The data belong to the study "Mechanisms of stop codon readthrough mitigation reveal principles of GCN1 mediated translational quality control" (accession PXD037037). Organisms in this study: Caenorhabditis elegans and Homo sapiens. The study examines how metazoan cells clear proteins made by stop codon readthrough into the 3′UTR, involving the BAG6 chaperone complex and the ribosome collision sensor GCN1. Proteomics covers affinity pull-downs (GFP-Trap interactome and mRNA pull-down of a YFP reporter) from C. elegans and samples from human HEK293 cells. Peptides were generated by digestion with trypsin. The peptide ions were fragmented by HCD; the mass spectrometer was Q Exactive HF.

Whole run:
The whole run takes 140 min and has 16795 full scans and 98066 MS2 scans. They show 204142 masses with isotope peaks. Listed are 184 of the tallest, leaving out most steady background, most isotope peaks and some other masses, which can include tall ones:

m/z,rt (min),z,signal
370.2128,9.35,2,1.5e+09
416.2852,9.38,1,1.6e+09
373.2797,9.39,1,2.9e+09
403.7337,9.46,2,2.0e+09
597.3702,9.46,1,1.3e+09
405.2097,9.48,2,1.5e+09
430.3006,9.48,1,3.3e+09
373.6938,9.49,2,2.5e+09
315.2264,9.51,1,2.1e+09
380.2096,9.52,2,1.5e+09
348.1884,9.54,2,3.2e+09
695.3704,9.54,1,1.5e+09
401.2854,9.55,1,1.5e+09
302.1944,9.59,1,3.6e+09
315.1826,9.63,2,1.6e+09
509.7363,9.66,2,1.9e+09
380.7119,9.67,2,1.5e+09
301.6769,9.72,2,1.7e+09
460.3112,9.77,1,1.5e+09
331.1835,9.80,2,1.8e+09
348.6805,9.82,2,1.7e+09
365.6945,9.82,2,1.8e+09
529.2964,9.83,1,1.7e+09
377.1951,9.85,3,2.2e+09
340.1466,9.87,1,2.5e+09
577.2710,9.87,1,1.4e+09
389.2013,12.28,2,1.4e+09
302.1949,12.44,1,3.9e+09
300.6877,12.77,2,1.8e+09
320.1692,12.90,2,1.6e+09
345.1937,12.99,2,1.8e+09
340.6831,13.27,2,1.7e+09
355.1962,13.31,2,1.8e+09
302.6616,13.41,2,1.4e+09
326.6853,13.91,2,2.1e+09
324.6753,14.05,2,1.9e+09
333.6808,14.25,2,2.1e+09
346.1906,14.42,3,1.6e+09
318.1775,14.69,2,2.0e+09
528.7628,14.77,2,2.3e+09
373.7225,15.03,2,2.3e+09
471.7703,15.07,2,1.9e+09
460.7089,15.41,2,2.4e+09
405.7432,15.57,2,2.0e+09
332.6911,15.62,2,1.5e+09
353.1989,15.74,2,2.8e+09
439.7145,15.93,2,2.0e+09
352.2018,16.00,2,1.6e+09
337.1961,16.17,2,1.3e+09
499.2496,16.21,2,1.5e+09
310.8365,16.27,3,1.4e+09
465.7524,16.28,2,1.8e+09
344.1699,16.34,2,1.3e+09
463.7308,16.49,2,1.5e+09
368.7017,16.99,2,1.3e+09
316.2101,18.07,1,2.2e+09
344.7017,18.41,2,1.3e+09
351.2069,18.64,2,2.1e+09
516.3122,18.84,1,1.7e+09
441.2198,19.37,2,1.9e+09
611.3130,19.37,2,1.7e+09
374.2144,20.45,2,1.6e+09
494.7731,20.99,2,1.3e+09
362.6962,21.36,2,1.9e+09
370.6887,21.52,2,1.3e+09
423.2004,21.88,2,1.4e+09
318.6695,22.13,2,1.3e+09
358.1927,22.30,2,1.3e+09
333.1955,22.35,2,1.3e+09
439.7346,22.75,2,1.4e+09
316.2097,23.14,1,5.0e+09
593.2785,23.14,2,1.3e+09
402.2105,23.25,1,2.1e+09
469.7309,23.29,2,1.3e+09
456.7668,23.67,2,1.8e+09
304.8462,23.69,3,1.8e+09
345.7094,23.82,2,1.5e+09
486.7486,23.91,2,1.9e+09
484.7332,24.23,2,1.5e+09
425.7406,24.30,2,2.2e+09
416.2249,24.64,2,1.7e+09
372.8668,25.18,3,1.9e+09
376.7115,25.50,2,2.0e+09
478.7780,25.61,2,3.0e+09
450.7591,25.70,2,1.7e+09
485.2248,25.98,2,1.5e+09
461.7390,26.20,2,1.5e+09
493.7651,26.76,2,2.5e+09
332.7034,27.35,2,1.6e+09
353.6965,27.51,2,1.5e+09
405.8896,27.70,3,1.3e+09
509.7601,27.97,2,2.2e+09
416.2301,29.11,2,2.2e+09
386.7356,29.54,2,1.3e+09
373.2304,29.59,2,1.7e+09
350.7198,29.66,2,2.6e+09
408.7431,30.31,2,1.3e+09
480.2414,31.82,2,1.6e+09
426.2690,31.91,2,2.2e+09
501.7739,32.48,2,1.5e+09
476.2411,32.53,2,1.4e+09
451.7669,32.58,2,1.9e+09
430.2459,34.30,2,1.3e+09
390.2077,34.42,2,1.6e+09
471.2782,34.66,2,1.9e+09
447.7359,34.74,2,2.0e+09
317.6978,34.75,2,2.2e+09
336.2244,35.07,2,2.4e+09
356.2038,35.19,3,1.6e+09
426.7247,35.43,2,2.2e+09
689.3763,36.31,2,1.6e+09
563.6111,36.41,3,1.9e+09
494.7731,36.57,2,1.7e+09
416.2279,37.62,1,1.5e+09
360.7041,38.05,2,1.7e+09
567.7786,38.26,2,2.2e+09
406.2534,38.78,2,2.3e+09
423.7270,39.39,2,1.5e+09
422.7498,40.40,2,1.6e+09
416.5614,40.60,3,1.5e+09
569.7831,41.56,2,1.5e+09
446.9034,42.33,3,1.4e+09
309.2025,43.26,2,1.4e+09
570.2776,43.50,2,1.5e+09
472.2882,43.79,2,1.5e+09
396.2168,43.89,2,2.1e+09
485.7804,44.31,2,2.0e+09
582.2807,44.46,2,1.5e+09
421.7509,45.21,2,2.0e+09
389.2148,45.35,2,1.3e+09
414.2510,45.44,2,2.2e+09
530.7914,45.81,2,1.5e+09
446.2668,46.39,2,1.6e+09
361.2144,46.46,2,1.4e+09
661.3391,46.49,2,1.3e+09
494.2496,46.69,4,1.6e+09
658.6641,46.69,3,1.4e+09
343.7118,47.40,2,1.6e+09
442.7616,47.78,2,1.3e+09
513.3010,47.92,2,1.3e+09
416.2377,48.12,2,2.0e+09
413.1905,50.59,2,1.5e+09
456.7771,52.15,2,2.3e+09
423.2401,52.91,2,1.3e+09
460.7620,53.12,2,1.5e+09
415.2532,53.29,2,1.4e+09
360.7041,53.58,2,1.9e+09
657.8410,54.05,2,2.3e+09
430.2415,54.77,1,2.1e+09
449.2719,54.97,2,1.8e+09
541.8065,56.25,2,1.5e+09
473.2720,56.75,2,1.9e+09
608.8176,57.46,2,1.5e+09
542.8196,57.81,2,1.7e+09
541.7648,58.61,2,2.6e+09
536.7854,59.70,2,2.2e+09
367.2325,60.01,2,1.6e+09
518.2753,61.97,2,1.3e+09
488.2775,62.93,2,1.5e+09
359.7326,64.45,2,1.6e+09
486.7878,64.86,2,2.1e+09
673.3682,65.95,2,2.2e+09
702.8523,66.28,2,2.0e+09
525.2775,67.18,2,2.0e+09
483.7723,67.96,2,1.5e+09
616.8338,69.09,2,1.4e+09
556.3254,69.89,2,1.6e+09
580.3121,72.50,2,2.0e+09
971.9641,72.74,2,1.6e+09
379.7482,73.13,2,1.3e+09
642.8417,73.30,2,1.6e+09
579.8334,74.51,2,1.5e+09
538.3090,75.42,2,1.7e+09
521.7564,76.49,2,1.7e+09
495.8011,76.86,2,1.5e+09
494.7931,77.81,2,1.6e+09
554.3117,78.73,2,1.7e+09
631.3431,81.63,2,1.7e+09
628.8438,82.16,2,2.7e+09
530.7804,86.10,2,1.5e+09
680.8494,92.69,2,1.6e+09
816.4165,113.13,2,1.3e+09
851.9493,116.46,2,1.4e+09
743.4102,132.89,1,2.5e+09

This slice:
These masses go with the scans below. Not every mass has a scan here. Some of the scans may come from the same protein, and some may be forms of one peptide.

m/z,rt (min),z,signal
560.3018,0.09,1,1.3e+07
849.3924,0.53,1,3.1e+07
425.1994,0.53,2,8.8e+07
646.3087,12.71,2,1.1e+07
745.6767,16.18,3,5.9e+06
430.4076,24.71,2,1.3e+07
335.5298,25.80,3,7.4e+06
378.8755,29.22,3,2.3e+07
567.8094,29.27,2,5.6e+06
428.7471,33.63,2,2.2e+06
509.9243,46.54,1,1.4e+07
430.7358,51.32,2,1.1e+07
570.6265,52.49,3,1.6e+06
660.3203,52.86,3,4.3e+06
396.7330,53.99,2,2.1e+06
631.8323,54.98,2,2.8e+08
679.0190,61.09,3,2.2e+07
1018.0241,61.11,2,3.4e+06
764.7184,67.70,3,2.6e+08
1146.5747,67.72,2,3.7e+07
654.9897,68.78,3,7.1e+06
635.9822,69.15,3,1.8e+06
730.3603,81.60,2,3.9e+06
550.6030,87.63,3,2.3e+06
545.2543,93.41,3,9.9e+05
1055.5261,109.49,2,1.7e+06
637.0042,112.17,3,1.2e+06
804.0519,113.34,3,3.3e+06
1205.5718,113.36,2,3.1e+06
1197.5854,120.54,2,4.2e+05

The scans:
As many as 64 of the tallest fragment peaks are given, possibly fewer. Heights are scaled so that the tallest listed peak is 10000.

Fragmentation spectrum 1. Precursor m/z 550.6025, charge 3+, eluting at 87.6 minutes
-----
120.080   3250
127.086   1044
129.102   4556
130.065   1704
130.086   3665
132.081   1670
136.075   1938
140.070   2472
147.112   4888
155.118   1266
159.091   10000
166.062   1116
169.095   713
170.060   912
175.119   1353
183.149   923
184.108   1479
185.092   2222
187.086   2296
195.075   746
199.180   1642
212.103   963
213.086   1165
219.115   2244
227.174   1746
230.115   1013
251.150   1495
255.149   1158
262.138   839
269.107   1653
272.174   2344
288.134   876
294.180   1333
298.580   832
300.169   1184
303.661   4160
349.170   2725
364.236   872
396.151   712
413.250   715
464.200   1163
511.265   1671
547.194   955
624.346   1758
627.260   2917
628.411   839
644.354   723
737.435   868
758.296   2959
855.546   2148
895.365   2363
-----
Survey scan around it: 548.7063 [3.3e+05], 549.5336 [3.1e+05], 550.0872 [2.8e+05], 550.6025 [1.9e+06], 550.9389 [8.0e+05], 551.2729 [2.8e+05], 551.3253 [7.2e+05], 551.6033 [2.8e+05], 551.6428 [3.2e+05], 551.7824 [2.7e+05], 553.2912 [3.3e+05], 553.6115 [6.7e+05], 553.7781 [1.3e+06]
Plausible peptides:
1) QTWLLLHMYDSDK, probability 99%
Labelled peaks:
| m/z | ion |
|---|---|
| 147.11 | y1 |
| 262.14 | y2 |
| 349.17 | y3 |
| 464.20 | y4 |
| 627.26 | y5 |
| 758.30 | y6 |
| 895.37 | y7 |
| 230.12 | b2 |
| 129.10 | y1-H2O |
| 130.09 | y1-NH3 |
| 212.10 | b2-H2O |
| 213.09 | b2-NH3 |
| 511.27 | b4-H2O |
| 624.35 | b5-H2O |
| 737.44 | b6-H2O |
| 199.18 | internal-LL-CO |
| 227.17 | internal-LL |
| 251.15 | internal-LH |
| 269.11 | internal-HM |
| 272.17 | internal-WL-CO |
| 288.13 | internal-TW |
| 300.17 | internal-WL |
| 364.24 | internal-LLH |
| 413.25 | internal-WLL |
| 547.19 | internal-HMYD |
| 136.08 | Imm-Y |
| 159.09 | Imm-W |

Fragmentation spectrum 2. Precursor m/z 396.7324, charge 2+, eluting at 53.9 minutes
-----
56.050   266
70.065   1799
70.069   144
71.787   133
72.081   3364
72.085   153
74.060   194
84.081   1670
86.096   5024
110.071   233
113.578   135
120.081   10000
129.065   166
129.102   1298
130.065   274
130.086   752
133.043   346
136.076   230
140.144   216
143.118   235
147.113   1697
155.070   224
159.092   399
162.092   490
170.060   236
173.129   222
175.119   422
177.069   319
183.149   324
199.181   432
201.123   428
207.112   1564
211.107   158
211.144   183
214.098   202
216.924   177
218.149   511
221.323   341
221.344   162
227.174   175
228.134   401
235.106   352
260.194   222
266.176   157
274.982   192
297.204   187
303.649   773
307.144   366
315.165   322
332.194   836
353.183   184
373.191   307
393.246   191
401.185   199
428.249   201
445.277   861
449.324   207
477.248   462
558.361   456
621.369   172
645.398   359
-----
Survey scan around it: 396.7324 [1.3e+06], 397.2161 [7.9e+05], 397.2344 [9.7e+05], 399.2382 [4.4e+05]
Plausible peptides:
1) FSILNAK, probability 98%
Labelled peaks:
| m/z | ion |
|---|---|
| 147.11 | y1 |
| 218.15 | y2 |
| 332.19 | y3 |
| 445.28 | y4 |
| 558.36 | y5 |
| 645.40 | y6 |
| 235.11 | b2 |
| 129.10 | y1-H2O |
| 130.09 | y1-NH3 |
| 201.12 | y2-NH3 |
| 315.17 | y3-NH3 |
| 428.25 | y4-NH3 |
| 207.11 | a2 |
| 199.18 | internal-IL-CO |
| 227.17 | internal-IL |
| 228.13 | internal-LN |
| 84.08 | Imm-K-NH3 |
| 86.10 | Imm-L/I |
| 120.08 | Imm-F |

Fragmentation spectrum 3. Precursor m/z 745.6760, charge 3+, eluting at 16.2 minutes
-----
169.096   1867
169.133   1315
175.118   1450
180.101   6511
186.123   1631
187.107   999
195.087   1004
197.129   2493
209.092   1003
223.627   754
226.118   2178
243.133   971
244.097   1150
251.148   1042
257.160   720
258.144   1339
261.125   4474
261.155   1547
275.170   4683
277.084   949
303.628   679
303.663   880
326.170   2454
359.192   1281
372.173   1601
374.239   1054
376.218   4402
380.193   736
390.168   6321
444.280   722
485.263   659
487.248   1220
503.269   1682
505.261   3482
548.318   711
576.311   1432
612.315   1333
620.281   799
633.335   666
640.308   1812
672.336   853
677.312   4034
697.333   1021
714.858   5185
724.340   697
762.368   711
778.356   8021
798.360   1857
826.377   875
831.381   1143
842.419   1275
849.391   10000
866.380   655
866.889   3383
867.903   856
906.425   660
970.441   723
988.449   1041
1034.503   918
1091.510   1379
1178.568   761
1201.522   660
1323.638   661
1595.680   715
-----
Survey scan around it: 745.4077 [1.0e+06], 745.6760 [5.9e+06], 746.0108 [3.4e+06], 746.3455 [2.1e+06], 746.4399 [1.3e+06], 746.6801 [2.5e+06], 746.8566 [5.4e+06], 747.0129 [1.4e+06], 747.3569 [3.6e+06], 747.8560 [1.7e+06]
Plausible peptides:
1) LM(+15.99)ELHGEGSSSGK(+57.02)ATGDETGAK, probability 70%
Labelled peaks:
| m/z | ion |
|---|---|
| 275.17 | y3 |
| 376.22 | y4 |
| 505.26 | y5 |
| 620.28 | y6 |
| 677.31 | y7 |
| 778.36 | y8 |
| 849.39 | y9 |
| 1034.50 | y10 |
| 1178.57 | y12 |
| 798.36 | y17^2+ |
| 866.89 | y18^2+ |
| 261.13 | b2 |
| 390.17 | b3 |
| 640.31 | b5 |
| 697.33 | b6 |
| 826.38 | b7 |
| 970.44 | b9 |
| 1201.52 | b12 |
| 257.16 | y3-H2O |
| 258.14 | y3-NH3 |
| 359.19 | y4-NH3 |
| 180.10 | y4-NH3^2+ |
| 487.25 | y5-H2O |
| 831.38 | y9-H2O |
| 197.13 | b2-CH4SO |
| 326.17 | b3-CH4SO |
| 576.31 | b5-CH4SO |
| 633.34 | b6-CH4SO |
| 906.43 | b9-CH4SO |
| 612.32 | a5 |
| 724.34 | parent-CH4SO^3+ |
| 195.09 | internal-HG |
| 243.13 | internal-EL |
| 251.15 | internal-LH |
| 277.08 | internal-M(+15.99)E |
| 380.19 | internal-ELH |

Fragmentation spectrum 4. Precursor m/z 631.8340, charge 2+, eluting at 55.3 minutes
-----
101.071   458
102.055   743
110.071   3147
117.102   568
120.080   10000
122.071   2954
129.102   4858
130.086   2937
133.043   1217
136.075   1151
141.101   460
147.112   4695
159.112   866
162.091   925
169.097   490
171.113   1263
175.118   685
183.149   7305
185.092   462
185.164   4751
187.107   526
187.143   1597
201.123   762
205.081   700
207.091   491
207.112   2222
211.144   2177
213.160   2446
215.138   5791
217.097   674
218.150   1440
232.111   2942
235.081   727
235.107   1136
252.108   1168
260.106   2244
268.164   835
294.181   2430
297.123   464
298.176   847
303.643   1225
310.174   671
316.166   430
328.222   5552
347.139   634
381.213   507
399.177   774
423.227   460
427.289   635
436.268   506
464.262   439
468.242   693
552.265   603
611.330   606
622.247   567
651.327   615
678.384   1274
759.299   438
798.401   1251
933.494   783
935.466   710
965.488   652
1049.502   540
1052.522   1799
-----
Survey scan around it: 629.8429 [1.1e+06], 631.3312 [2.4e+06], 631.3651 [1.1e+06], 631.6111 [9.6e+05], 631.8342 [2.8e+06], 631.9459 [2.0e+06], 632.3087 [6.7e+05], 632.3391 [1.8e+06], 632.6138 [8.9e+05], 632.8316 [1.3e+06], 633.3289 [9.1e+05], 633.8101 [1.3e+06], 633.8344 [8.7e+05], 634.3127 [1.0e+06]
Plausible peptides:
1) PLSGETPLSAYK, probability 95%
Labelled peaks:
| m/z | ion |
|---|---|
| 147.11 | y1 |
| 310.17 | y2 |
| 381.21 | y3 |
| 468.24 | y4 |
| 678.38 | y6 |
| 965.49 | y9 |
| 1052.52 | y10 |
| 211.14 | b2 |
| 298.18 | b3 |
| 129.10 | y1-H2O |
| 130.09 | y1-NH3 |
| 183.15 | a2 |
| 102.06 | Imm-E |
| 136.08 | Imm-Y |
Probably co-isolated: LVNHFVEEFK, 2+, precursor 631.33. Ions: b2 213.16, y2 294.18, b4 464.26, y4 552.27, b5 611.33, y6 798.40, y7 935.47, y8 1049.50

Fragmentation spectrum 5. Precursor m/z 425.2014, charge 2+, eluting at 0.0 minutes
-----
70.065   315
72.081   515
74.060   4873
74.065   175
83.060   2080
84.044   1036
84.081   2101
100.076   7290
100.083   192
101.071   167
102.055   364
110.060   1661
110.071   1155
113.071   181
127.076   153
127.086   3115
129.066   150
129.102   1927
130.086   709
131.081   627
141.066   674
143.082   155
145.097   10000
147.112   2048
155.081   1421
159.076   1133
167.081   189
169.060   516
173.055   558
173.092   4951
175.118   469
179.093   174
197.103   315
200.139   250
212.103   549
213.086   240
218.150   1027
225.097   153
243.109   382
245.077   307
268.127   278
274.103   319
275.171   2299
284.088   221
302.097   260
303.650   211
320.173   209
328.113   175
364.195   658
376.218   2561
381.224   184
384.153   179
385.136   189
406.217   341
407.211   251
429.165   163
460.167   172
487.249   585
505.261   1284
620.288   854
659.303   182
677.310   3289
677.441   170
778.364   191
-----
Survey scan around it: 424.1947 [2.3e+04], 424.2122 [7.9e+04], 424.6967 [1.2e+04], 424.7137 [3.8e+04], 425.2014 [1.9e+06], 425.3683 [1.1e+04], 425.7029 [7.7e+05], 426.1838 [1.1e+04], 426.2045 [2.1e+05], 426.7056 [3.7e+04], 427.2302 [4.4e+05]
Plausible peptides:
1) ATGDETGAK, probability 99%
Labelled peaks:
| m/z | ion |
|---|---|
| 147.11 | y1 |
| 218.15 | y2 |
| 275.17 | y3 |
| 376.22 | y4 |
| 505.26 | y5 |
| 620.29 | y6 |
| 677.31 | y7 |
| 778.36 | y8 |
| 173.09 | b2 |
| 129.10 | y1-H2O |
| 130.09 | y1-NH3 |
| 200.14 | y2-H2O |
| 487.25 | y5-H2O |
| 659.30 | y7-H2O |
| 155.08 | b2-H2O |
| 212.10 | b3-H2O |
| 145.10 | a2 |
| 101.07 | internal-GA-CO |
| 129.07 | internal-GA |
| 131.08 | internal-TG-CO |
| 141.07 | internal-TG-H2O |
| 159.08 | internal-TG |
| 173.06 | internal-GD |
| 245.08 | internal-DE |
| 274.10 | internal-TGD |
| 284.09 | internal-GDE-H2O |
| 302.10 | internal-GDE |
| 74.06 | Imm-T |
| 84.04 | Imm-E-H2O |
| 84.08 | Imm-K-NH3 |
| 102.06 | Imm-E |

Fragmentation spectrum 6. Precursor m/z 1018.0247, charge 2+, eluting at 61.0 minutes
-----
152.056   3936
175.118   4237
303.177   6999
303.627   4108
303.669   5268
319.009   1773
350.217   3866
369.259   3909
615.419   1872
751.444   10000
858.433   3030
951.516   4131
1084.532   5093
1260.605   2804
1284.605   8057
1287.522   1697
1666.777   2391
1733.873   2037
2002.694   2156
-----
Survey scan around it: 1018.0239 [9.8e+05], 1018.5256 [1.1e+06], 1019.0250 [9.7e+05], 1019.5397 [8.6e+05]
Plausible peptides:
1) VLRPGLDAEPELSPEEQR, probability 90%
Labelled peaks:
| m/z | ion |
|---|---|
| 175.12 | y1 |
| 303.18 | y2 |
| 858.43 | y7 |
| 1084.53 | y9 |
| 1284.61 | y11 |
| 1666.78 | y15 |
| 369.26 | b3 |
| 751.44 | b7 |
| 951.52 | b9 |

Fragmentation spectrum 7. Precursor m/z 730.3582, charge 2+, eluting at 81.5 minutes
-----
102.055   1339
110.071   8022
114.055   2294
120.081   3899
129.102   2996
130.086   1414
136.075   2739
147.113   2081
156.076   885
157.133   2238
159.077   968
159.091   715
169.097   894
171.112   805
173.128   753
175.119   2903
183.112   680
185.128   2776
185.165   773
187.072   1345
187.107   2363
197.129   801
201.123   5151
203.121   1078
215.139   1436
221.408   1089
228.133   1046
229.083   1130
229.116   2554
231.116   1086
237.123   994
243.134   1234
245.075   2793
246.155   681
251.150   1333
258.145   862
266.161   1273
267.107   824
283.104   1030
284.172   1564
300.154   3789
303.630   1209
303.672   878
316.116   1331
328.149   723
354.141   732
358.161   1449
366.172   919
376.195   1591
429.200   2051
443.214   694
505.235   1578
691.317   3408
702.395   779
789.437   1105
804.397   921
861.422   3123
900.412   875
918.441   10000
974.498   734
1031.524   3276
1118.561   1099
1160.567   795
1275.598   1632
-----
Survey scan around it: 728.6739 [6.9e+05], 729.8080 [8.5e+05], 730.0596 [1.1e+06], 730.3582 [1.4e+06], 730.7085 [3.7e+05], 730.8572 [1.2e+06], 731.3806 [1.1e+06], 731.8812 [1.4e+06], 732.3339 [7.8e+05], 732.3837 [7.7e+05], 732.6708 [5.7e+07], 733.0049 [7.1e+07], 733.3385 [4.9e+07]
Plausible peptides:
1) LADELGGLWENSR, probability 99%
Labelled peaks:
| m/z | ion |
|---|---|
| 175.12 | y1 |
| 376.20 | y3 |
| 505.24 | y4 |
| 691.32 | y5 |
| 804.40 | y6 |
| 861.42 | y7 |
| 918.44 | y8 |
| 1031.52 | y9 |
| 1160.57 | y10 |
| 1275.60 | y11 |
| 185.13 | b2 |
| 300.15 | b3 |
| 429.20 | b4 |
| 157.13 | a2 |
| 228.13 | internal-LGG |
| 316.12 | internal-ADE |
| 358.16 | internal-DEL |
| 102.06 | Imm-E |
| 159.09 | Imm-W |

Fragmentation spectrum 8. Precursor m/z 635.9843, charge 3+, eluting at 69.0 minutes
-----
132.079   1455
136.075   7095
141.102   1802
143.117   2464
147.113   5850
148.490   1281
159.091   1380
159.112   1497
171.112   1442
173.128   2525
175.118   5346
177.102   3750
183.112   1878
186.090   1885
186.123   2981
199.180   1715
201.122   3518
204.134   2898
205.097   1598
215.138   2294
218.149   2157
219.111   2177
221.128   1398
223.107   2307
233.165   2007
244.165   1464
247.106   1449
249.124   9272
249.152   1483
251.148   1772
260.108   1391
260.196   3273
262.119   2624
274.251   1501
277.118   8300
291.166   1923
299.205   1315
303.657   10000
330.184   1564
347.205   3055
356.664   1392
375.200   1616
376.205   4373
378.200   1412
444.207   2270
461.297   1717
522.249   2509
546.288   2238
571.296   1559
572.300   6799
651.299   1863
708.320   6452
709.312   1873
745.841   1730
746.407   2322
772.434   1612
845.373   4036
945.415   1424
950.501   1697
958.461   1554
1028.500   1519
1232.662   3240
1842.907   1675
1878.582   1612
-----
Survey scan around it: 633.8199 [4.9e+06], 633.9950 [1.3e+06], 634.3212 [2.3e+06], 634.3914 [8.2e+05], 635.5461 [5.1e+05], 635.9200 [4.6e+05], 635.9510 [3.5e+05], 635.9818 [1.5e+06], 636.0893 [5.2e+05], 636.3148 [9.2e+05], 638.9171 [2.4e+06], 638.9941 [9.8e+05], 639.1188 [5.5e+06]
Plausible peptides:
1) FELGKLMELHGEGSSSGK, probability 99%
Labelled peaks:
| m/z | ion |
|---|---|
| 147.11 | y1 |
| 204.13 | y2 |
| 291.17 | y3 |
| 378.20 | y4 |
| 522.25 | y6 |
| 651.30 | y7 |
| 708.32 | y8 |
| 845.37 | y9 |
| 958.46 | y10 |
| 277.12 | b2 |
| 186.12 | y2-H2O |
| 249.12 | a2 |
| 299.21 | internal-LGK |

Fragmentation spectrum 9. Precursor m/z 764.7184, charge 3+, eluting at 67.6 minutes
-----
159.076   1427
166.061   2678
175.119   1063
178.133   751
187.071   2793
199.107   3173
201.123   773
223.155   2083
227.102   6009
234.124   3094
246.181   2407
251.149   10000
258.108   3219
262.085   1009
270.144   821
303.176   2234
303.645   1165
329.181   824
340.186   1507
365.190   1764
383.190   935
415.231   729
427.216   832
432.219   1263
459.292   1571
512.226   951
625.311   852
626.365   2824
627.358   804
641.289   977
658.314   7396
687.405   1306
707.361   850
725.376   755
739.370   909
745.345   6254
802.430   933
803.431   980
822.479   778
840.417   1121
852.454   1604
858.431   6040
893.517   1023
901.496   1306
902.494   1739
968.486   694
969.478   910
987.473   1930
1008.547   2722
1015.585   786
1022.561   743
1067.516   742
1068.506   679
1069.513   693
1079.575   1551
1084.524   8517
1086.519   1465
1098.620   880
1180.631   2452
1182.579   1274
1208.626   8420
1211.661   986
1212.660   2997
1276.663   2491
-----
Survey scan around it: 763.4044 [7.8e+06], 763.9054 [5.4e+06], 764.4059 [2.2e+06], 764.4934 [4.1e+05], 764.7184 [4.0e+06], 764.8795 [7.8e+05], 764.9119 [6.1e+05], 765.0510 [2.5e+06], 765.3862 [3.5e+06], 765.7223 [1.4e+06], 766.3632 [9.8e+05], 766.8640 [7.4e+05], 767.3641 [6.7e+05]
Against scan 6, this peptide measures about 257.10 Da heavier. Shared peaks include that scan's y1, y2, y7 and y9. Moved by the same mass: scan 6's b3 to 626.37 (b6 here), b7 to 1008.55 (b10 here), b9 to 1208.63 (b12 here).
Plausible peptides:
1) GEAVLRPGLDAEPELSPEEQR, probability 99%
Labelled peaks:
| m/z | ion |
|---|---|
| 175.12 | y1 |
| 303.18 | y2 |
| 432.22 | y3 |
| 658.31 | y5 |
| 745.35 | y6 |
| 858.43 | y7 |
| 987.47 | y8 |
| 1084.52 | y9 |
| 968.49 | y17^2+ |
| 187.07 | b2 |
| 258.11 | b3 |
| 626.37 | b6 |
| 893.52 | b9 |
| 1008.55 | b10 |
| 1079.58 | b11 |
| 1208.63 | b12 |
| 641.29 | y5-NH3 |
| 840.42 | y7-H2O |
| 159.08 | a2 |
| 1180.63 | a12 |
| 199.11 | internal-EP-CO |
| 201.12 | internal-LS |
| 227.10 | internal-EP |
| 340.19 | internal-PEL |
| 383.19 | internal-PGLD |
| 427.22 | internal-PELS |
Probably co-isolated: LHNM(+15.99)IVDLDNVVK, 2+, precursor 763.40. Ions: y2 246.18, b2 251.15, b3 365.19, y4 459.29, b4 512.23, b5 625.31, y6 687.41, y7 802.43, y8 901.50, b9 1067.52

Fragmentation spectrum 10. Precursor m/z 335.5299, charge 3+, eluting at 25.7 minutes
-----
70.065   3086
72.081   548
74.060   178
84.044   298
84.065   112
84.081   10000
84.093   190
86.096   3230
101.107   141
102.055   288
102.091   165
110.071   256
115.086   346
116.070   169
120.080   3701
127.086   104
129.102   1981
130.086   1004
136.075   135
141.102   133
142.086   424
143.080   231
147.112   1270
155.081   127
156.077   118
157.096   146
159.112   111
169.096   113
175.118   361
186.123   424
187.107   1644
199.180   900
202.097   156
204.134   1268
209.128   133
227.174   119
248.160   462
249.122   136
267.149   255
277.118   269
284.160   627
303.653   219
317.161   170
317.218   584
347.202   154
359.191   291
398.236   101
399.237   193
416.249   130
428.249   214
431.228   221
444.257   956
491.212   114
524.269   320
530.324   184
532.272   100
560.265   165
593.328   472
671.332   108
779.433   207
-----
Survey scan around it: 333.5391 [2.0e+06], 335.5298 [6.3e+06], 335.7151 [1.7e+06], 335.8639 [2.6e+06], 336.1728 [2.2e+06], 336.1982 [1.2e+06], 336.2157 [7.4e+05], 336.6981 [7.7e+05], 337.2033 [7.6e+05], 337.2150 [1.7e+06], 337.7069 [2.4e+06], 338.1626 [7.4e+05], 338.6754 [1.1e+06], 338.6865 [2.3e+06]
Plausible peptides:
1) K(+58.01)PKFELGK, probability 55%
2) KPK(+58.01)FELGK, probability 20%
Localization is not certain.
Labelled peaks for the first candidate:
| m/z | ion |
|---|---|
| 147.11 | y1 |
| 74.06 | y1^2+ |
| 204.13 | y2 |
| 317.22 | y3 |
| 159.11 | y3^2+ |
| 593.33 | y5 |
| 284.16 | b2 |
| 129.10 | y1-H2O |
| 130.09 | y1-NH3 |
| 186.12 | y2-H2O |
| 187.11 | y2-NH3 |
| 428.25 | y4-H2O |
| 671.33 | b5-NH3 |
| 249.12 | internal-FE-CO |
| 277.12 | internal-FE |
| 70.07 | Imm-P |
| 84.04 | Imm-E-H2O |
| 84.08 | Imm-K-NH3 |
| 86.10 | Imm-L/I |
| 101.11 | Imm-K |
| 102.06 | Imm-E |
| 120.08 | Imm-F |

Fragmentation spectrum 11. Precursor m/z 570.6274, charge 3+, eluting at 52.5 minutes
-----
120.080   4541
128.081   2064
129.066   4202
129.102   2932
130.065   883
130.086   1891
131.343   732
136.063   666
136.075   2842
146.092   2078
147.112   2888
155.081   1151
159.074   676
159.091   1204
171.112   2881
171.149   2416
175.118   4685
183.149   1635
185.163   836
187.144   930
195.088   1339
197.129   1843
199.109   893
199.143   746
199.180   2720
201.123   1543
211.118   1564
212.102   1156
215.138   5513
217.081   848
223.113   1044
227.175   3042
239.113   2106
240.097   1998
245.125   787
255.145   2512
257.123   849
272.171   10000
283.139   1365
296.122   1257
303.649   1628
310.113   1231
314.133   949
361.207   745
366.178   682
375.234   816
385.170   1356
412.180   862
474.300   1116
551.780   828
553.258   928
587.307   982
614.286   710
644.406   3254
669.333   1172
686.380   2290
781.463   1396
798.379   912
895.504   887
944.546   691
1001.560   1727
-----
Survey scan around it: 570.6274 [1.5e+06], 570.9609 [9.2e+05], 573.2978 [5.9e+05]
Plausible peptides:
1) QQPGQEFNHGLVLSR, probability 99%
Labelled peaks:
| m/z | ion |
|---|---|
| 175.12 | y1 |
| 375.23 | y3 |
| 474.30 | y4 |
| 644.41 | y6 |
| 781.46 | y7 |
| 895.50 | y8 |
| 257.12 | b2 |
| 245.13 | y2-NH3 |
| 239.11 | b2-H2O |
| 240.10 | b2-NH3 |
| 283.14 | internal-QPG |
| 412.18 | internal-PGQE |
| 120.08 | Imm-F |

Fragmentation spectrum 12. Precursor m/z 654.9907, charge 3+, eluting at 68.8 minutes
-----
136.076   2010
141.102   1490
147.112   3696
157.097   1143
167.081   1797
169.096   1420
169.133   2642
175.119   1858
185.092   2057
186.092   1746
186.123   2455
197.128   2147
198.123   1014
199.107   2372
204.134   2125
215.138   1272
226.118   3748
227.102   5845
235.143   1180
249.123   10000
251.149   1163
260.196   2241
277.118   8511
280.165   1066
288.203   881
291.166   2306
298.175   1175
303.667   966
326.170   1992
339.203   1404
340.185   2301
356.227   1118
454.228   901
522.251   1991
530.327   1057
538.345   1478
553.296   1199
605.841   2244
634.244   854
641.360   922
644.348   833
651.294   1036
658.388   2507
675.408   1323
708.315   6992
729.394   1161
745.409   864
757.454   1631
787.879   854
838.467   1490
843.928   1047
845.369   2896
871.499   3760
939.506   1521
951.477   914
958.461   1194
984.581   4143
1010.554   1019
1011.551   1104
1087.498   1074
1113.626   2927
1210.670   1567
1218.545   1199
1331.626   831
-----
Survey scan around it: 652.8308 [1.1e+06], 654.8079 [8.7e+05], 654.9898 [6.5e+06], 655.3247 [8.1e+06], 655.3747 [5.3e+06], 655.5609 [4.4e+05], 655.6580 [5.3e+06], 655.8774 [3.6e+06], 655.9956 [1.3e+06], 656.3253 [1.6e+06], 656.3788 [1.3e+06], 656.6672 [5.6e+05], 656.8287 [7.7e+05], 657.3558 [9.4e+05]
Against scan 8, the neutral mass is about 57.02 Da heavier. Shared peaks include that scan's y1, y2, y3, y6, y7, y8, y9 and y10.
Plausible peptides:
1) FELGK(+57.02)LMELHGEGSSSGK, probability 70%
Labelled peaks:
| m/z | ion |
|---|---|
| 147.11 | y1 |
| 204.13 | y2 |
| 291.17 | y3 |
| 522.25 | y6 |
| 651.29 | y7 |
| 708.32 | y8 |
| 845.37 | y9 |
| 958.46 | y10 |
| 1087.50 | y11 |
| 1218.55 | y12 |
| 1331.63 | y13 |
| 843.93 | y16^2+ |
| 277.12 | b2 |
| 186.12 | y2-H2O |
| 249.12 | a2 |
| 356.23 | internal-LGK(+57.02) |

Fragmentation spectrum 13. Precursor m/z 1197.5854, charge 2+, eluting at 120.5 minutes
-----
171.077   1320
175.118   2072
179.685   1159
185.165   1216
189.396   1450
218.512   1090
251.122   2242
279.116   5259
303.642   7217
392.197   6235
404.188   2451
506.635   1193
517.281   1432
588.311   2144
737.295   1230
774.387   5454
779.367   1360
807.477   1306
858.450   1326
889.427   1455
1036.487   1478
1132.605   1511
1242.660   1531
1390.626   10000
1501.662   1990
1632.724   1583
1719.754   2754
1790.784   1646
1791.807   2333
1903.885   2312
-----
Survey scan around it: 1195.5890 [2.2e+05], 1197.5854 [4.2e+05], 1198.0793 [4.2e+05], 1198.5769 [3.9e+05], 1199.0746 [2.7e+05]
Plausible peptides:
1) FMLVLASNQPEQFDWAINDR, probability 90%
Labelled peaks:
| m/z | ion |
|---|---|
| 175.12 | y1 |
| 404.19 | y3 |
| 517.28 | y4 |
| 588.31 | y5 |
| 774.39 | y6 |
| 889.43 | y7 |
| 1036.49 | y8 |
| 1390.63 | y11 |
| 1632.72 | y13 |
| 1719.75 | y14 |
| 1790.78 | y15 |
| 1903.89 | y16 |
| 279.12 | b2 |
| 392.20 | b3 |
| 1501.66 | y12-NH3 |
| 858.45 | b8-H2O |
| 251.12 | a2 |

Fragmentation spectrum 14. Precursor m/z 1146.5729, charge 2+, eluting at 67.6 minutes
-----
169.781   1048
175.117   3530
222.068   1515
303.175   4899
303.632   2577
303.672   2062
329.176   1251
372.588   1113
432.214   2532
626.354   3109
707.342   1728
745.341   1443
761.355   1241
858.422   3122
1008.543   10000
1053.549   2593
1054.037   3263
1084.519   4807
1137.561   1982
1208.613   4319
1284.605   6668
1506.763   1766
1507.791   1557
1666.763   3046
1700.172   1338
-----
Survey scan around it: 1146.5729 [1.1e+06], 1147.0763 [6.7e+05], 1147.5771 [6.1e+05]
The same neutral mass as scan 9, at another charge and at about the same time. Recurring here: scan 9's b10, b12, y1, y2, y3, y6, y7 and y9.
Plausible peptides:
1) GEAVLRPGLDAEPELSPEEQR, probability 90%
Labelled peaks:
| m/z | ion |
|---|---|
| 175.12 | y1 |
| 303.18 | y2 |
| 432.21 | y3 |
| 745.34 | y6 |
| 858.42 | y7 |
| 1084.52 | y9 |
| 1284.61 | y11 |
| 1666.76 | y15 |
| 1053.55 | y19^2+ |
| 626.35 | b6 |
| 1008.54 | b10 |
| 1208.61 | b12 |
| 1137.56 | parent-H2O^2+ |

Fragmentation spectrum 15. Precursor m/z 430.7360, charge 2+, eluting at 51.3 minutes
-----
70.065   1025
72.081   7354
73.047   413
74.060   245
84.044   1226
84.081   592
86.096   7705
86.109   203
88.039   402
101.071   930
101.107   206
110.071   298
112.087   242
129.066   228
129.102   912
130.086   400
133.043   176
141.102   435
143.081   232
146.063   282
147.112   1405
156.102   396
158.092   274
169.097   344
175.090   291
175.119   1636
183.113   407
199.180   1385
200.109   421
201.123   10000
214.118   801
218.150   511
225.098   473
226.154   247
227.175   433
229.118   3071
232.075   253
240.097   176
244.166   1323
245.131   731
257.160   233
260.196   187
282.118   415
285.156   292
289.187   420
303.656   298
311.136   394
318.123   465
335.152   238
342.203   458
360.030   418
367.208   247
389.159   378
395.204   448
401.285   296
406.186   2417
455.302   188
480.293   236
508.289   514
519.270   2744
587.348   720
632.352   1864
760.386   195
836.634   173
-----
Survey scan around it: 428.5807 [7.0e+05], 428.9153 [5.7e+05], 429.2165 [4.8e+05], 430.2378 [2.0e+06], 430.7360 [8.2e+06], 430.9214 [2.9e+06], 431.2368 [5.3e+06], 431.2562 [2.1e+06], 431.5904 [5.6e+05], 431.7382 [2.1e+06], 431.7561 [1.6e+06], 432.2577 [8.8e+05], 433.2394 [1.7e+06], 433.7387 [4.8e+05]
Plausible peptides:
1) DILIAC(+57.02)R, probability 98%
Labelled peaks:
| m/z | ion |
|---|---|
| 175.12 | y1 |
| 335.15 | y2 |
| 406.19 | y3 |
| 519.27 | y4 |
| 632.35 | y5 |
| 229.12 | b2 |
| 342.20 | b3 |
| 158.09 | y1-NH3 |
| 318.12 | y2-NH3 |
| 389.16 | y3-NH3 |
| 88.04 | a1 |
| 201.12 | a2 |
| 199.18 | internal-IL-CO |
| 227.18 | internal-IL |
| 232.08 | internal-AC(+57.02) |
| 86.10 | Imm-L/I |
| 112.09 | Imm-R-NH3 |
| 133.04 | Imm-C(cam) |

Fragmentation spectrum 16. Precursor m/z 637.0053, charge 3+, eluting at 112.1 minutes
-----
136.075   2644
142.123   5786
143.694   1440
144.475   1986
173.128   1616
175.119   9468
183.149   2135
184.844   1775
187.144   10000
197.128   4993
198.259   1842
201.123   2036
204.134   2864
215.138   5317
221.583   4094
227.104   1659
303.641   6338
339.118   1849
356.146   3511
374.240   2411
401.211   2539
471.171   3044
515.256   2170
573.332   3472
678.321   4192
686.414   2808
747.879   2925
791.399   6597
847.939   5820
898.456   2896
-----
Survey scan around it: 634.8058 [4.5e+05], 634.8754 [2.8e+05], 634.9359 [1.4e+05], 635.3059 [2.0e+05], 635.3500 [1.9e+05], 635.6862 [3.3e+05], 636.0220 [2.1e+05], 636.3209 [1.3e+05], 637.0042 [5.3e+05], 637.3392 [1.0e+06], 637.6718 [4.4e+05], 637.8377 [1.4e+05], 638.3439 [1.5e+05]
Plausible peptides:
1) ITISPLQELTLYNPER with a sodium ion in place of a proton (+21.982 Da) (unlocalised), probability 90%
Labelled peaks:
| m/z | ion |
|---|---|
| 175.12 | y1 |
| 401.21 | y3 |
| 515.26 | y4 |
| 678.32 | y5 |
| 791.40 | y6 |
| 747.88 | y12^2+ |
| 847.94 | y14^2+ |
| 898.46 | y15^2+ |
| 215.14 | b2 |
| 197.13 | b2-H2O |
| 187.14 | a2 |
| 173.13 | internal-IS-CO |
| 201.12 | internal-IS |
| 227.10 | internal-PE |
| 136.08 | Imm-Y |

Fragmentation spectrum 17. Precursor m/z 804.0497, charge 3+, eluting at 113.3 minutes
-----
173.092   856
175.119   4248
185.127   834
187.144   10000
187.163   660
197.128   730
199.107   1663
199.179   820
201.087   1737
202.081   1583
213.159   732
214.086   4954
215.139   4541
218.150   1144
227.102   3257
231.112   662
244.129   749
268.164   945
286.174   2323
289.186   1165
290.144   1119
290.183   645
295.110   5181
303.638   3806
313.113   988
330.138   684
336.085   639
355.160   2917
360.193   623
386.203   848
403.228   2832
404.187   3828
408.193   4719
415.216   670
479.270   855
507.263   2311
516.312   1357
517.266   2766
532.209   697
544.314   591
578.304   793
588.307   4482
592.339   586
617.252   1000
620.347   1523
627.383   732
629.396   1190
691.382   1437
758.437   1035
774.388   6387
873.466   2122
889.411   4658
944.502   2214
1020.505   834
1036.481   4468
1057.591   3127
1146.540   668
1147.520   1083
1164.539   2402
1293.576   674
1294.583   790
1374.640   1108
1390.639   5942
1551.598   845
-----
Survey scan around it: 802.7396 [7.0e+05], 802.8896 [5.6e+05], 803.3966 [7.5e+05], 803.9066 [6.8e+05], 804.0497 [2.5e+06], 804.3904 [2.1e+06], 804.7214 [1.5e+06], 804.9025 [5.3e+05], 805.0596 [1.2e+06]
Relative to scan 13, this peptide measures about 15.97 Da heavier. The peaks in common include scan 13's y1, y3, y5, y6, y7, y8 and y11.
Plausible peptides:
1) FM(+15.99)LVLASNQPEQFDWAINDR, probability 99%
Labelled peaks:
| m/z | ion |
|---|---|
| 175.12 | y1 |
| 290.14 | y2 |
| 404.19 | y3 |
| 517.27 | y4 |
| 588.31 | y5 |
| 774.39 | y6 |
| 889.41 | y7 |
| 1036.48 | y8 |
| 1164.54 | y9 |
| 1293.58 | y10 |
| 1390.64 | y11 |
| 295.11 | b2 |
| 408.19 | b3 |
| 507.26 | b4 |
| 620.35 | b5 |
| 691.38 | b6 |
| 1020.51 | b9 |
| 1146.54 | y9-H2O |
| 1147.52 | y9-NH3 |
| 231.11 | b2-CH4SO |
| 627.38 | b6-CH4SO |
| 479.27 | a4 |
| 185.13 | internal-LA |
| 199.11 | internal-PE-CO |
| 202.08 | internal-SN |
| 213.16 | internal-LV |
| 227.10 | internal-PE |
| 330.14 | internal-SNQ |
| 355.16 | internal-QPE |
| 360.19 | internal-M(+15.99)LV |
| 386.20 | internal-LASN |
| 617.25 | internal-PEQFD |
| 1294.58 | y10 M+1 |

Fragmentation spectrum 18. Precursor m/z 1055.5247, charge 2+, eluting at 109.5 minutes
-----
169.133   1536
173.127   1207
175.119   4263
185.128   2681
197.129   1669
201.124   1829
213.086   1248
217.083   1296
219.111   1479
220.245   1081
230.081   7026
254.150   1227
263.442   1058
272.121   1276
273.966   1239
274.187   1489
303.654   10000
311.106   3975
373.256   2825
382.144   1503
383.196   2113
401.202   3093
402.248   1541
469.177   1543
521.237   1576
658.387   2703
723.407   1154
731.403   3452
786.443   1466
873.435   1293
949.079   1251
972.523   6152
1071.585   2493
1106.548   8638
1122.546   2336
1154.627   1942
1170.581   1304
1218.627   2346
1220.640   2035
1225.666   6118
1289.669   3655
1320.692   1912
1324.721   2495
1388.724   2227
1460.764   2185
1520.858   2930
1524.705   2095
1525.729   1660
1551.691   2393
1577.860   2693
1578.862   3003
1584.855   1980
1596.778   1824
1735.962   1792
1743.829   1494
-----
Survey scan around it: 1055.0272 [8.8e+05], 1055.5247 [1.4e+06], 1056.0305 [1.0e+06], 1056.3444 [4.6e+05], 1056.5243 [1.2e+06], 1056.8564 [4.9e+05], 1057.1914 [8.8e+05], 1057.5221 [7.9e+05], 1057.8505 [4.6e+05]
Plausible peptides:
1) YM(+15.99)ASGPVVAM(+15.99)VWQGLDVVR, probability 99%
Labelled peaks:
| m/z | ion |
|---|---|
| 175.12 | y1 |
| 274.19 | y2 |
| 373.26 | y3 |
| 658.39 | y6 |
| 786.44 | y7 |
| 972.52 | y8 |
| 1071.59 | y9 |
| 1218.63 | y10 |
| 1289.67 | y11 |
| 1388.72 | y12 |
| 1584.86 | y14 |
| 311.11 | b2 |
| 382.14 | b3 |
| 469.18 | b4 |
| 1154.63 | y10-CH4SO |
| 1225.67 | y11-CH4SO |
| 1520.86 | y14-CH4SO |
| 254.15 | internal-GPV |

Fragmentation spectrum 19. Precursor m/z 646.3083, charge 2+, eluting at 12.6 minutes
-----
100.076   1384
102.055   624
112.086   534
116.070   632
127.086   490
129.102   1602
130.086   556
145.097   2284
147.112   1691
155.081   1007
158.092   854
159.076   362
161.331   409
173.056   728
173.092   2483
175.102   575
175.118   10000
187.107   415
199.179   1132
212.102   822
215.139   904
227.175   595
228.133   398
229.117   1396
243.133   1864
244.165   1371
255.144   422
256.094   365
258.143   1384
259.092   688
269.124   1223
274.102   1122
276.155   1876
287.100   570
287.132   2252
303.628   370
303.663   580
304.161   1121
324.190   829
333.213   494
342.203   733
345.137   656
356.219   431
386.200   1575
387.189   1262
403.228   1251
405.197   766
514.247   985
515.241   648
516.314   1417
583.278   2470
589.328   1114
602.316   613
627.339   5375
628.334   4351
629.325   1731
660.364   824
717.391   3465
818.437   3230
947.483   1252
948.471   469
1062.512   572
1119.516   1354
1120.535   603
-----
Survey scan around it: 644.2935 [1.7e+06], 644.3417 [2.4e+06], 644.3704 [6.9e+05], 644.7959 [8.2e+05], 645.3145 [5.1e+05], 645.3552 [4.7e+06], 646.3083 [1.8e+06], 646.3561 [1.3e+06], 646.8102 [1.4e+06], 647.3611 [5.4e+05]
Relative to scan 5, the neutral mass is about 442.21 Da heavier. Shared peaks include scan 5's b2. Shifted by that mass: scan 5's y1 to 589.33 (y4 here), y2 to 660.36 (y5 here), y3 to 717.39 (y6 here), y4 to 818.44 (y7 here), y5 to 947.48 (y8 here).
Plausible peptides:
1) ATGDETGAK(+58.01)VER, probability 75%
Labelled peaks:
| m/z | ion |
|---|---|
| 175.12 | y1 |
| 304.16 | y2 |
| 403.23 | y3 |
| 589.33 | y4 |
| 660.36 | y5 |
| 717.39 | y6 |
| 818.44 | y7 |
| 947.48 | y8 |
| 1062.51 | y9 |
| 1119.52 | y10 |
| 173.09 | b2 |
| 345.14 | b4 |
| 158.09 | y1-NH3 |
| 287.13 | y2-NH3 |
| 386.20 | y3-NH3 |
| 155.08 | b2-H2O |
| 212.10 | b3-H2O |
| 145.10 | a2 |
| 159.08 | internal-TG |
| 173.06 | internal-GD |
| 229.12 | internal-VE |
| 256.09 | internal-TGD-H2O |
| 258.14 | internal-AK(+58.01) |
| 274.10 | internal-TGD |
| 102.06 | Imm-E |
| 112.09 | Imm-R-NH3 |

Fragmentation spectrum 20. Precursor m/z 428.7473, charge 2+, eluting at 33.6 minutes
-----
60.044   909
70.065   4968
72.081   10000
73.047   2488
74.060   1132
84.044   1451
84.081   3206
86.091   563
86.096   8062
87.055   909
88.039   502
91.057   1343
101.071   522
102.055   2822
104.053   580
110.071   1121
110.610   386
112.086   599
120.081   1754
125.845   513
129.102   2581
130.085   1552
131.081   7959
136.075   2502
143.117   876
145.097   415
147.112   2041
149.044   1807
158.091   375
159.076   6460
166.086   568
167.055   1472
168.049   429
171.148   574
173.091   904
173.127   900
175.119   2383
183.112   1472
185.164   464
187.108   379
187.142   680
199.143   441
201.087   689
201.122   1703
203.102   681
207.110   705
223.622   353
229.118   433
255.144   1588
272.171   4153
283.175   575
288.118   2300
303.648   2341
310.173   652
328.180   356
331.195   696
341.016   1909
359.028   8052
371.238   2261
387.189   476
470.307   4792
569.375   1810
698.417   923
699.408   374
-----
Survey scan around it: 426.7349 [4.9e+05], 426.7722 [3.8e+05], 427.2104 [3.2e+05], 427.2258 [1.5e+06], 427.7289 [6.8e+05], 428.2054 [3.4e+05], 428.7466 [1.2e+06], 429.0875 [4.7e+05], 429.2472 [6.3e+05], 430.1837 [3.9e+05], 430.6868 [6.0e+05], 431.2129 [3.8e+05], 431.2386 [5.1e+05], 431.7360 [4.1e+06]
Plausible peptides:
1) SAEVVVPR, probability 99%
Labelled peaks:
| m/z | ion |
|---|---|
| 175.12 | y1 |
| 272.17 | y2 |
| 371.24 | y3 |
| 470.31 | y4 |
| 569.38 | y5 |
| 698.42 | y6 |
| 159.08 | b2 |
| 288.12 | b3 |
| 387.19 | b4 |
| 158.09 | y1-NH3 |
| 255.14 | y2-NH3 |
| 60.04 | a1 |
| 131.08 | a2 |
| 171.15 | internal-VV-CO |
| 173.09 | internal-AE-CO |
| 199.14 | internal-VV |
| 201.09 | internal-AE |
| 201.12 | internal-EV-CO |
| 229.12 | internal-EV |
| 70.07 | Imm-P |
| 72.08 | Imm-V |
| 84.04 | Imm-E-H2O |
| 102.06 | Imm-E |
| 112.09 | Imm-R-NH3 |

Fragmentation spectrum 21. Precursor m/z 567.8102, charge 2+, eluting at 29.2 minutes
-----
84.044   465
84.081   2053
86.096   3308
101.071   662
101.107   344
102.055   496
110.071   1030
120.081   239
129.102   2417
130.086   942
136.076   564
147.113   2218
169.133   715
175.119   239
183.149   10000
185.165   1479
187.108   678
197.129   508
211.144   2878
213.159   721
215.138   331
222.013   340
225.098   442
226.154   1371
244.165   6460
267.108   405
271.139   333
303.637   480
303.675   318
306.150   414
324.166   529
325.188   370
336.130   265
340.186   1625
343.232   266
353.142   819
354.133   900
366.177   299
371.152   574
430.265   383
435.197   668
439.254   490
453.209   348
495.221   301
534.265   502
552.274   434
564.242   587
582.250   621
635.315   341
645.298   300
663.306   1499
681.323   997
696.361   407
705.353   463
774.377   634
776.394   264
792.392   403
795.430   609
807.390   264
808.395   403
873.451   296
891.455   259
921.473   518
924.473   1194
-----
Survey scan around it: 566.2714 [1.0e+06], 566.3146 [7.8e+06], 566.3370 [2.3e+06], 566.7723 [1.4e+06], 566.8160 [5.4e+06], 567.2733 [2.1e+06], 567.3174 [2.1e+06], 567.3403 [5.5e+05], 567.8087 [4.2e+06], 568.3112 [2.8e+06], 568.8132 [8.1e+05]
Plausible peptides:
1) PIEVEHSVPK, probability 99%
Labelled peaks:
| m/z | ion |
|---|---|
| 147.11 | y1 |
| 244.17 | y2 |
| 343.23 | y3 |
| 430.27 | y4 |
| 696.36 | y6 |
| 795.43 | y7 |
| 924.47 | y8 |
| 211.14 | b2 |
| 340.19 | b3 |
| 439.25 | b4 |
| 705.35 | b6 |
| 792.39 | b7 |
| 891.46 | b8 |
| 129.10 | y1-H2O |
| 130.09 | y1-NH3 |
| 226.15 | y2-H2O |
| 774.38 | b7-H2O |
| 873.45 | b8-H2O |
| 183.15 | a2 |
| 169.13 | internal-VP-CO |
| 187.11 | internal-SV |
| 197.13 | internal-VP |
| 225.10 | internal-HS |
| 267.11 | internal-EH |
| 324.17 | internal-HSV |
| 366.18 | internal-VEH |
| 453.21 | internal-VEHS |
| 495.22 | internal-EVEH |
| 84.04 | Imm-E-H2O |
| 84.08 | Imm-K-NH3 |
| 86.10 | Imm-L/I |
| 101.11 | Imm-K |
| 102.06 | Imm-E |
| 110.07 | Imm-H |

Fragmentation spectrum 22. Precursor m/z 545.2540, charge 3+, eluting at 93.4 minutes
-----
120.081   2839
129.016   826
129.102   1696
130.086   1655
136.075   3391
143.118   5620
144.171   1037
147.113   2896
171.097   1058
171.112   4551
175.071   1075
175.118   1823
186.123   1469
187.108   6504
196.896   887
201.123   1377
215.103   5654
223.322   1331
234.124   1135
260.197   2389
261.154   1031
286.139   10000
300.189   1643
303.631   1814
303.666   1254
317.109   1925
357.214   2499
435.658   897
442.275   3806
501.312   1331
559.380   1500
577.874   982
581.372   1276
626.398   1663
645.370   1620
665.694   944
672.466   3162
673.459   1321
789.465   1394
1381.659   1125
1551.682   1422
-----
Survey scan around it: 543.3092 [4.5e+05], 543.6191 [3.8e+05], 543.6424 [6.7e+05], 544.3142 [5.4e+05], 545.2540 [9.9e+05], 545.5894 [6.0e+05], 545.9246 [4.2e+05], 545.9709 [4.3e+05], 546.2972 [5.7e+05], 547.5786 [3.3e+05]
Plausible peptides: unknown

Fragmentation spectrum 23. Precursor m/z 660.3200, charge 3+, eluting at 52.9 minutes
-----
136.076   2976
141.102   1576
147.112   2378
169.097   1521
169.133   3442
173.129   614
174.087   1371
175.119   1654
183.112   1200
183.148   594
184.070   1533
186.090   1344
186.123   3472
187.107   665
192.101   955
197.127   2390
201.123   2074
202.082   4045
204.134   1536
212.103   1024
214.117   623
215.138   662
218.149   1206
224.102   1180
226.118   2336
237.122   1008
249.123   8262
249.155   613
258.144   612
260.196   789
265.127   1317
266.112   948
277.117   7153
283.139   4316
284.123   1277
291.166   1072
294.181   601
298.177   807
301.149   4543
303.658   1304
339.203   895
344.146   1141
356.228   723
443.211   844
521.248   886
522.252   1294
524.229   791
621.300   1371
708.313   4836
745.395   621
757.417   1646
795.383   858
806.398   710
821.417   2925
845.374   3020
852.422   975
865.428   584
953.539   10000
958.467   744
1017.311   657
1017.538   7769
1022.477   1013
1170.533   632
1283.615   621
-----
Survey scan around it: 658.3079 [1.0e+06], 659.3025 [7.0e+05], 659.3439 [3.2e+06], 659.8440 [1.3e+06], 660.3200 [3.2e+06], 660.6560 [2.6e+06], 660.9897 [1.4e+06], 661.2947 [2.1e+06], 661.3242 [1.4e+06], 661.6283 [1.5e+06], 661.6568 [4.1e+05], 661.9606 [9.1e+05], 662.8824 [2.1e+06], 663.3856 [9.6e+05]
Against scan 8, this peptide measures about 73.01 Da heavier. The peaks in common include scan 8's b2, y1, y2, y3, y6, y8, y9 and y10.
Plausible peptides:
1) FELGK(+57.02)LM(+15.99)ELHGEGSSSGK, probability 70%
Labelled peaks:
| m/z | ion |
|---|---|
| 147.11 | y1 |
| 204.13 | y2 |
| 291.17 | y3 |
| 522.25 | y6 |
| 708.31 | y8 |
| 845.37 | y9 |
| 958.47 | y10 |
| 795.38 | y15^2+ |
| 277.12 | b2 |
| 186.12 | y2-H2O |
| 187.11 | y2-NH3 |
| 1170.53 | y12-CH4SO |
| 1283.62 | y13-CH4SO |
| 249.12 | a2 |
| 356.23 | internal-LGK(+57.02) |

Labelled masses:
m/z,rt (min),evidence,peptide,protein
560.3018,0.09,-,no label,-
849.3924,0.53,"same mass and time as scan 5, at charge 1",ATGDETGAK,RPS3A
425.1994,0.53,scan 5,ATGDETGAK,RPS3A
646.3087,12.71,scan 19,ATGDETGAK(+58.01)VER (uncertain),"RPS3A, if the peptide is right"
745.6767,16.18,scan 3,LM(+15.99)ELHGEGSSSGK(+57.02)ATGDETGAK (uncertain),"RPS3A, if the peptide is right"
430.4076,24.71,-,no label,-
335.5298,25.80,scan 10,K(+58.01)PKFELGK (uncertain),"RPS3A, if the peptide is right"
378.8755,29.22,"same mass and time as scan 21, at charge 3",PIEVEHSVPK,IGF2BP3
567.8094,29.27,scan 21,PIEVEHSVPK,IGF2BP3
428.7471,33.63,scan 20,SAEVVVPR,IGF2BP3
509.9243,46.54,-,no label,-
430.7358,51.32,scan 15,DILIAC(+57.02)R,LRPPRC
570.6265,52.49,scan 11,QQPGQEFNHGLVLSR,NEURL4
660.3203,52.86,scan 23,FELGK(+57.02)LM(+15.99)ELHGEGSSSGK (uncertain),"RPS3A, if the peptide is right"
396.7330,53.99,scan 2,FSILNAK,SPOP (or a close relative)
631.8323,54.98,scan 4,PLSGETPLSAYK,ZC3H3
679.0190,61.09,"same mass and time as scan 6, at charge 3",VLRPGLDAEPELSPEEQR,CHLSN
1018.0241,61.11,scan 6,VLRPGLDAEPELSPEEQR,CHLSN
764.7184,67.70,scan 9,GEAVLRPGLDAEPELSPEEQR,CHLSN
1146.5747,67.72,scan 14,GEAVLRPGLDAEPELSPEEQR,CHLSN
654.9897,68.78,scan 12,FELGK(+57.02)LMELHGEGSSSGK (uncertain),"RPS3A, if the peptide is right"
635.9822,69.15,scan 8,FELGKLMELHGEGSSSGK,RPS3A
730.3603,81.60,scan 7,LADELGGLWENSR,SPOP
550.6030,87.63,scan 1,QTWLLLHMYDSDK,CHLSN
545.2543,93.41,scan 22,no label,-
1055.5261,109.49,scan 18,YM(+15.99)ASGPVVAM(+15.99)VWQGLDVVR,NME3
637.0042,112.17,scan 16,"ITISPLQELTLYNPER and a sodium ion in place of a proton (+21.982 Da), position not fixed by the fragments",IGF2BP3
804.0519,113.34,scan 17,FM(+15.99)LVLASNQPEQFDWAINDR,ATAD3A
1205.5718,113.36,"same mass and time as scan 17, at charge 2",FM(+15.99)LVLASNQPEQFDWAINDR,ATAD3A
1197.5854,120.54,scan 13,FMLVLASNQPEQFDWAINDR,ATAD3A

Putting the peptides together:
- Scans 1, 6, 9 and 14: 3 peptides of Protein cholesin (CHLSN, Q9BRJ6, Homo sapiens). These scans cover residues 44-64 and 123-135 of its 194 residues.
- Scans 2 and 7: 2 peptides of Speckle-type POZ protein (SPOP, O43791, Homo sapiens). These scans cover residues 104-110 and 186-198 of its 374 residues. 1 of the peptides could also come from a close relative.
- Scans 5 and 8: 2 peptides of Small ribosomal subunit protein eS1 (RPS3A, P61247, Homo sapiens). These scans cover residues 223-249 of its 264 residues. Scans 3, 10, 12, 19 and 23 may belong here too.
- Scans 16, 20 and 21: 3 peptides of Insulin-like growth factor 2 mRNA-binding protein 3 (IGF2BP3, O00425, Homo sapiens). These scans cover residues 67-76, 310-325 and 518-525 of its 579 residues.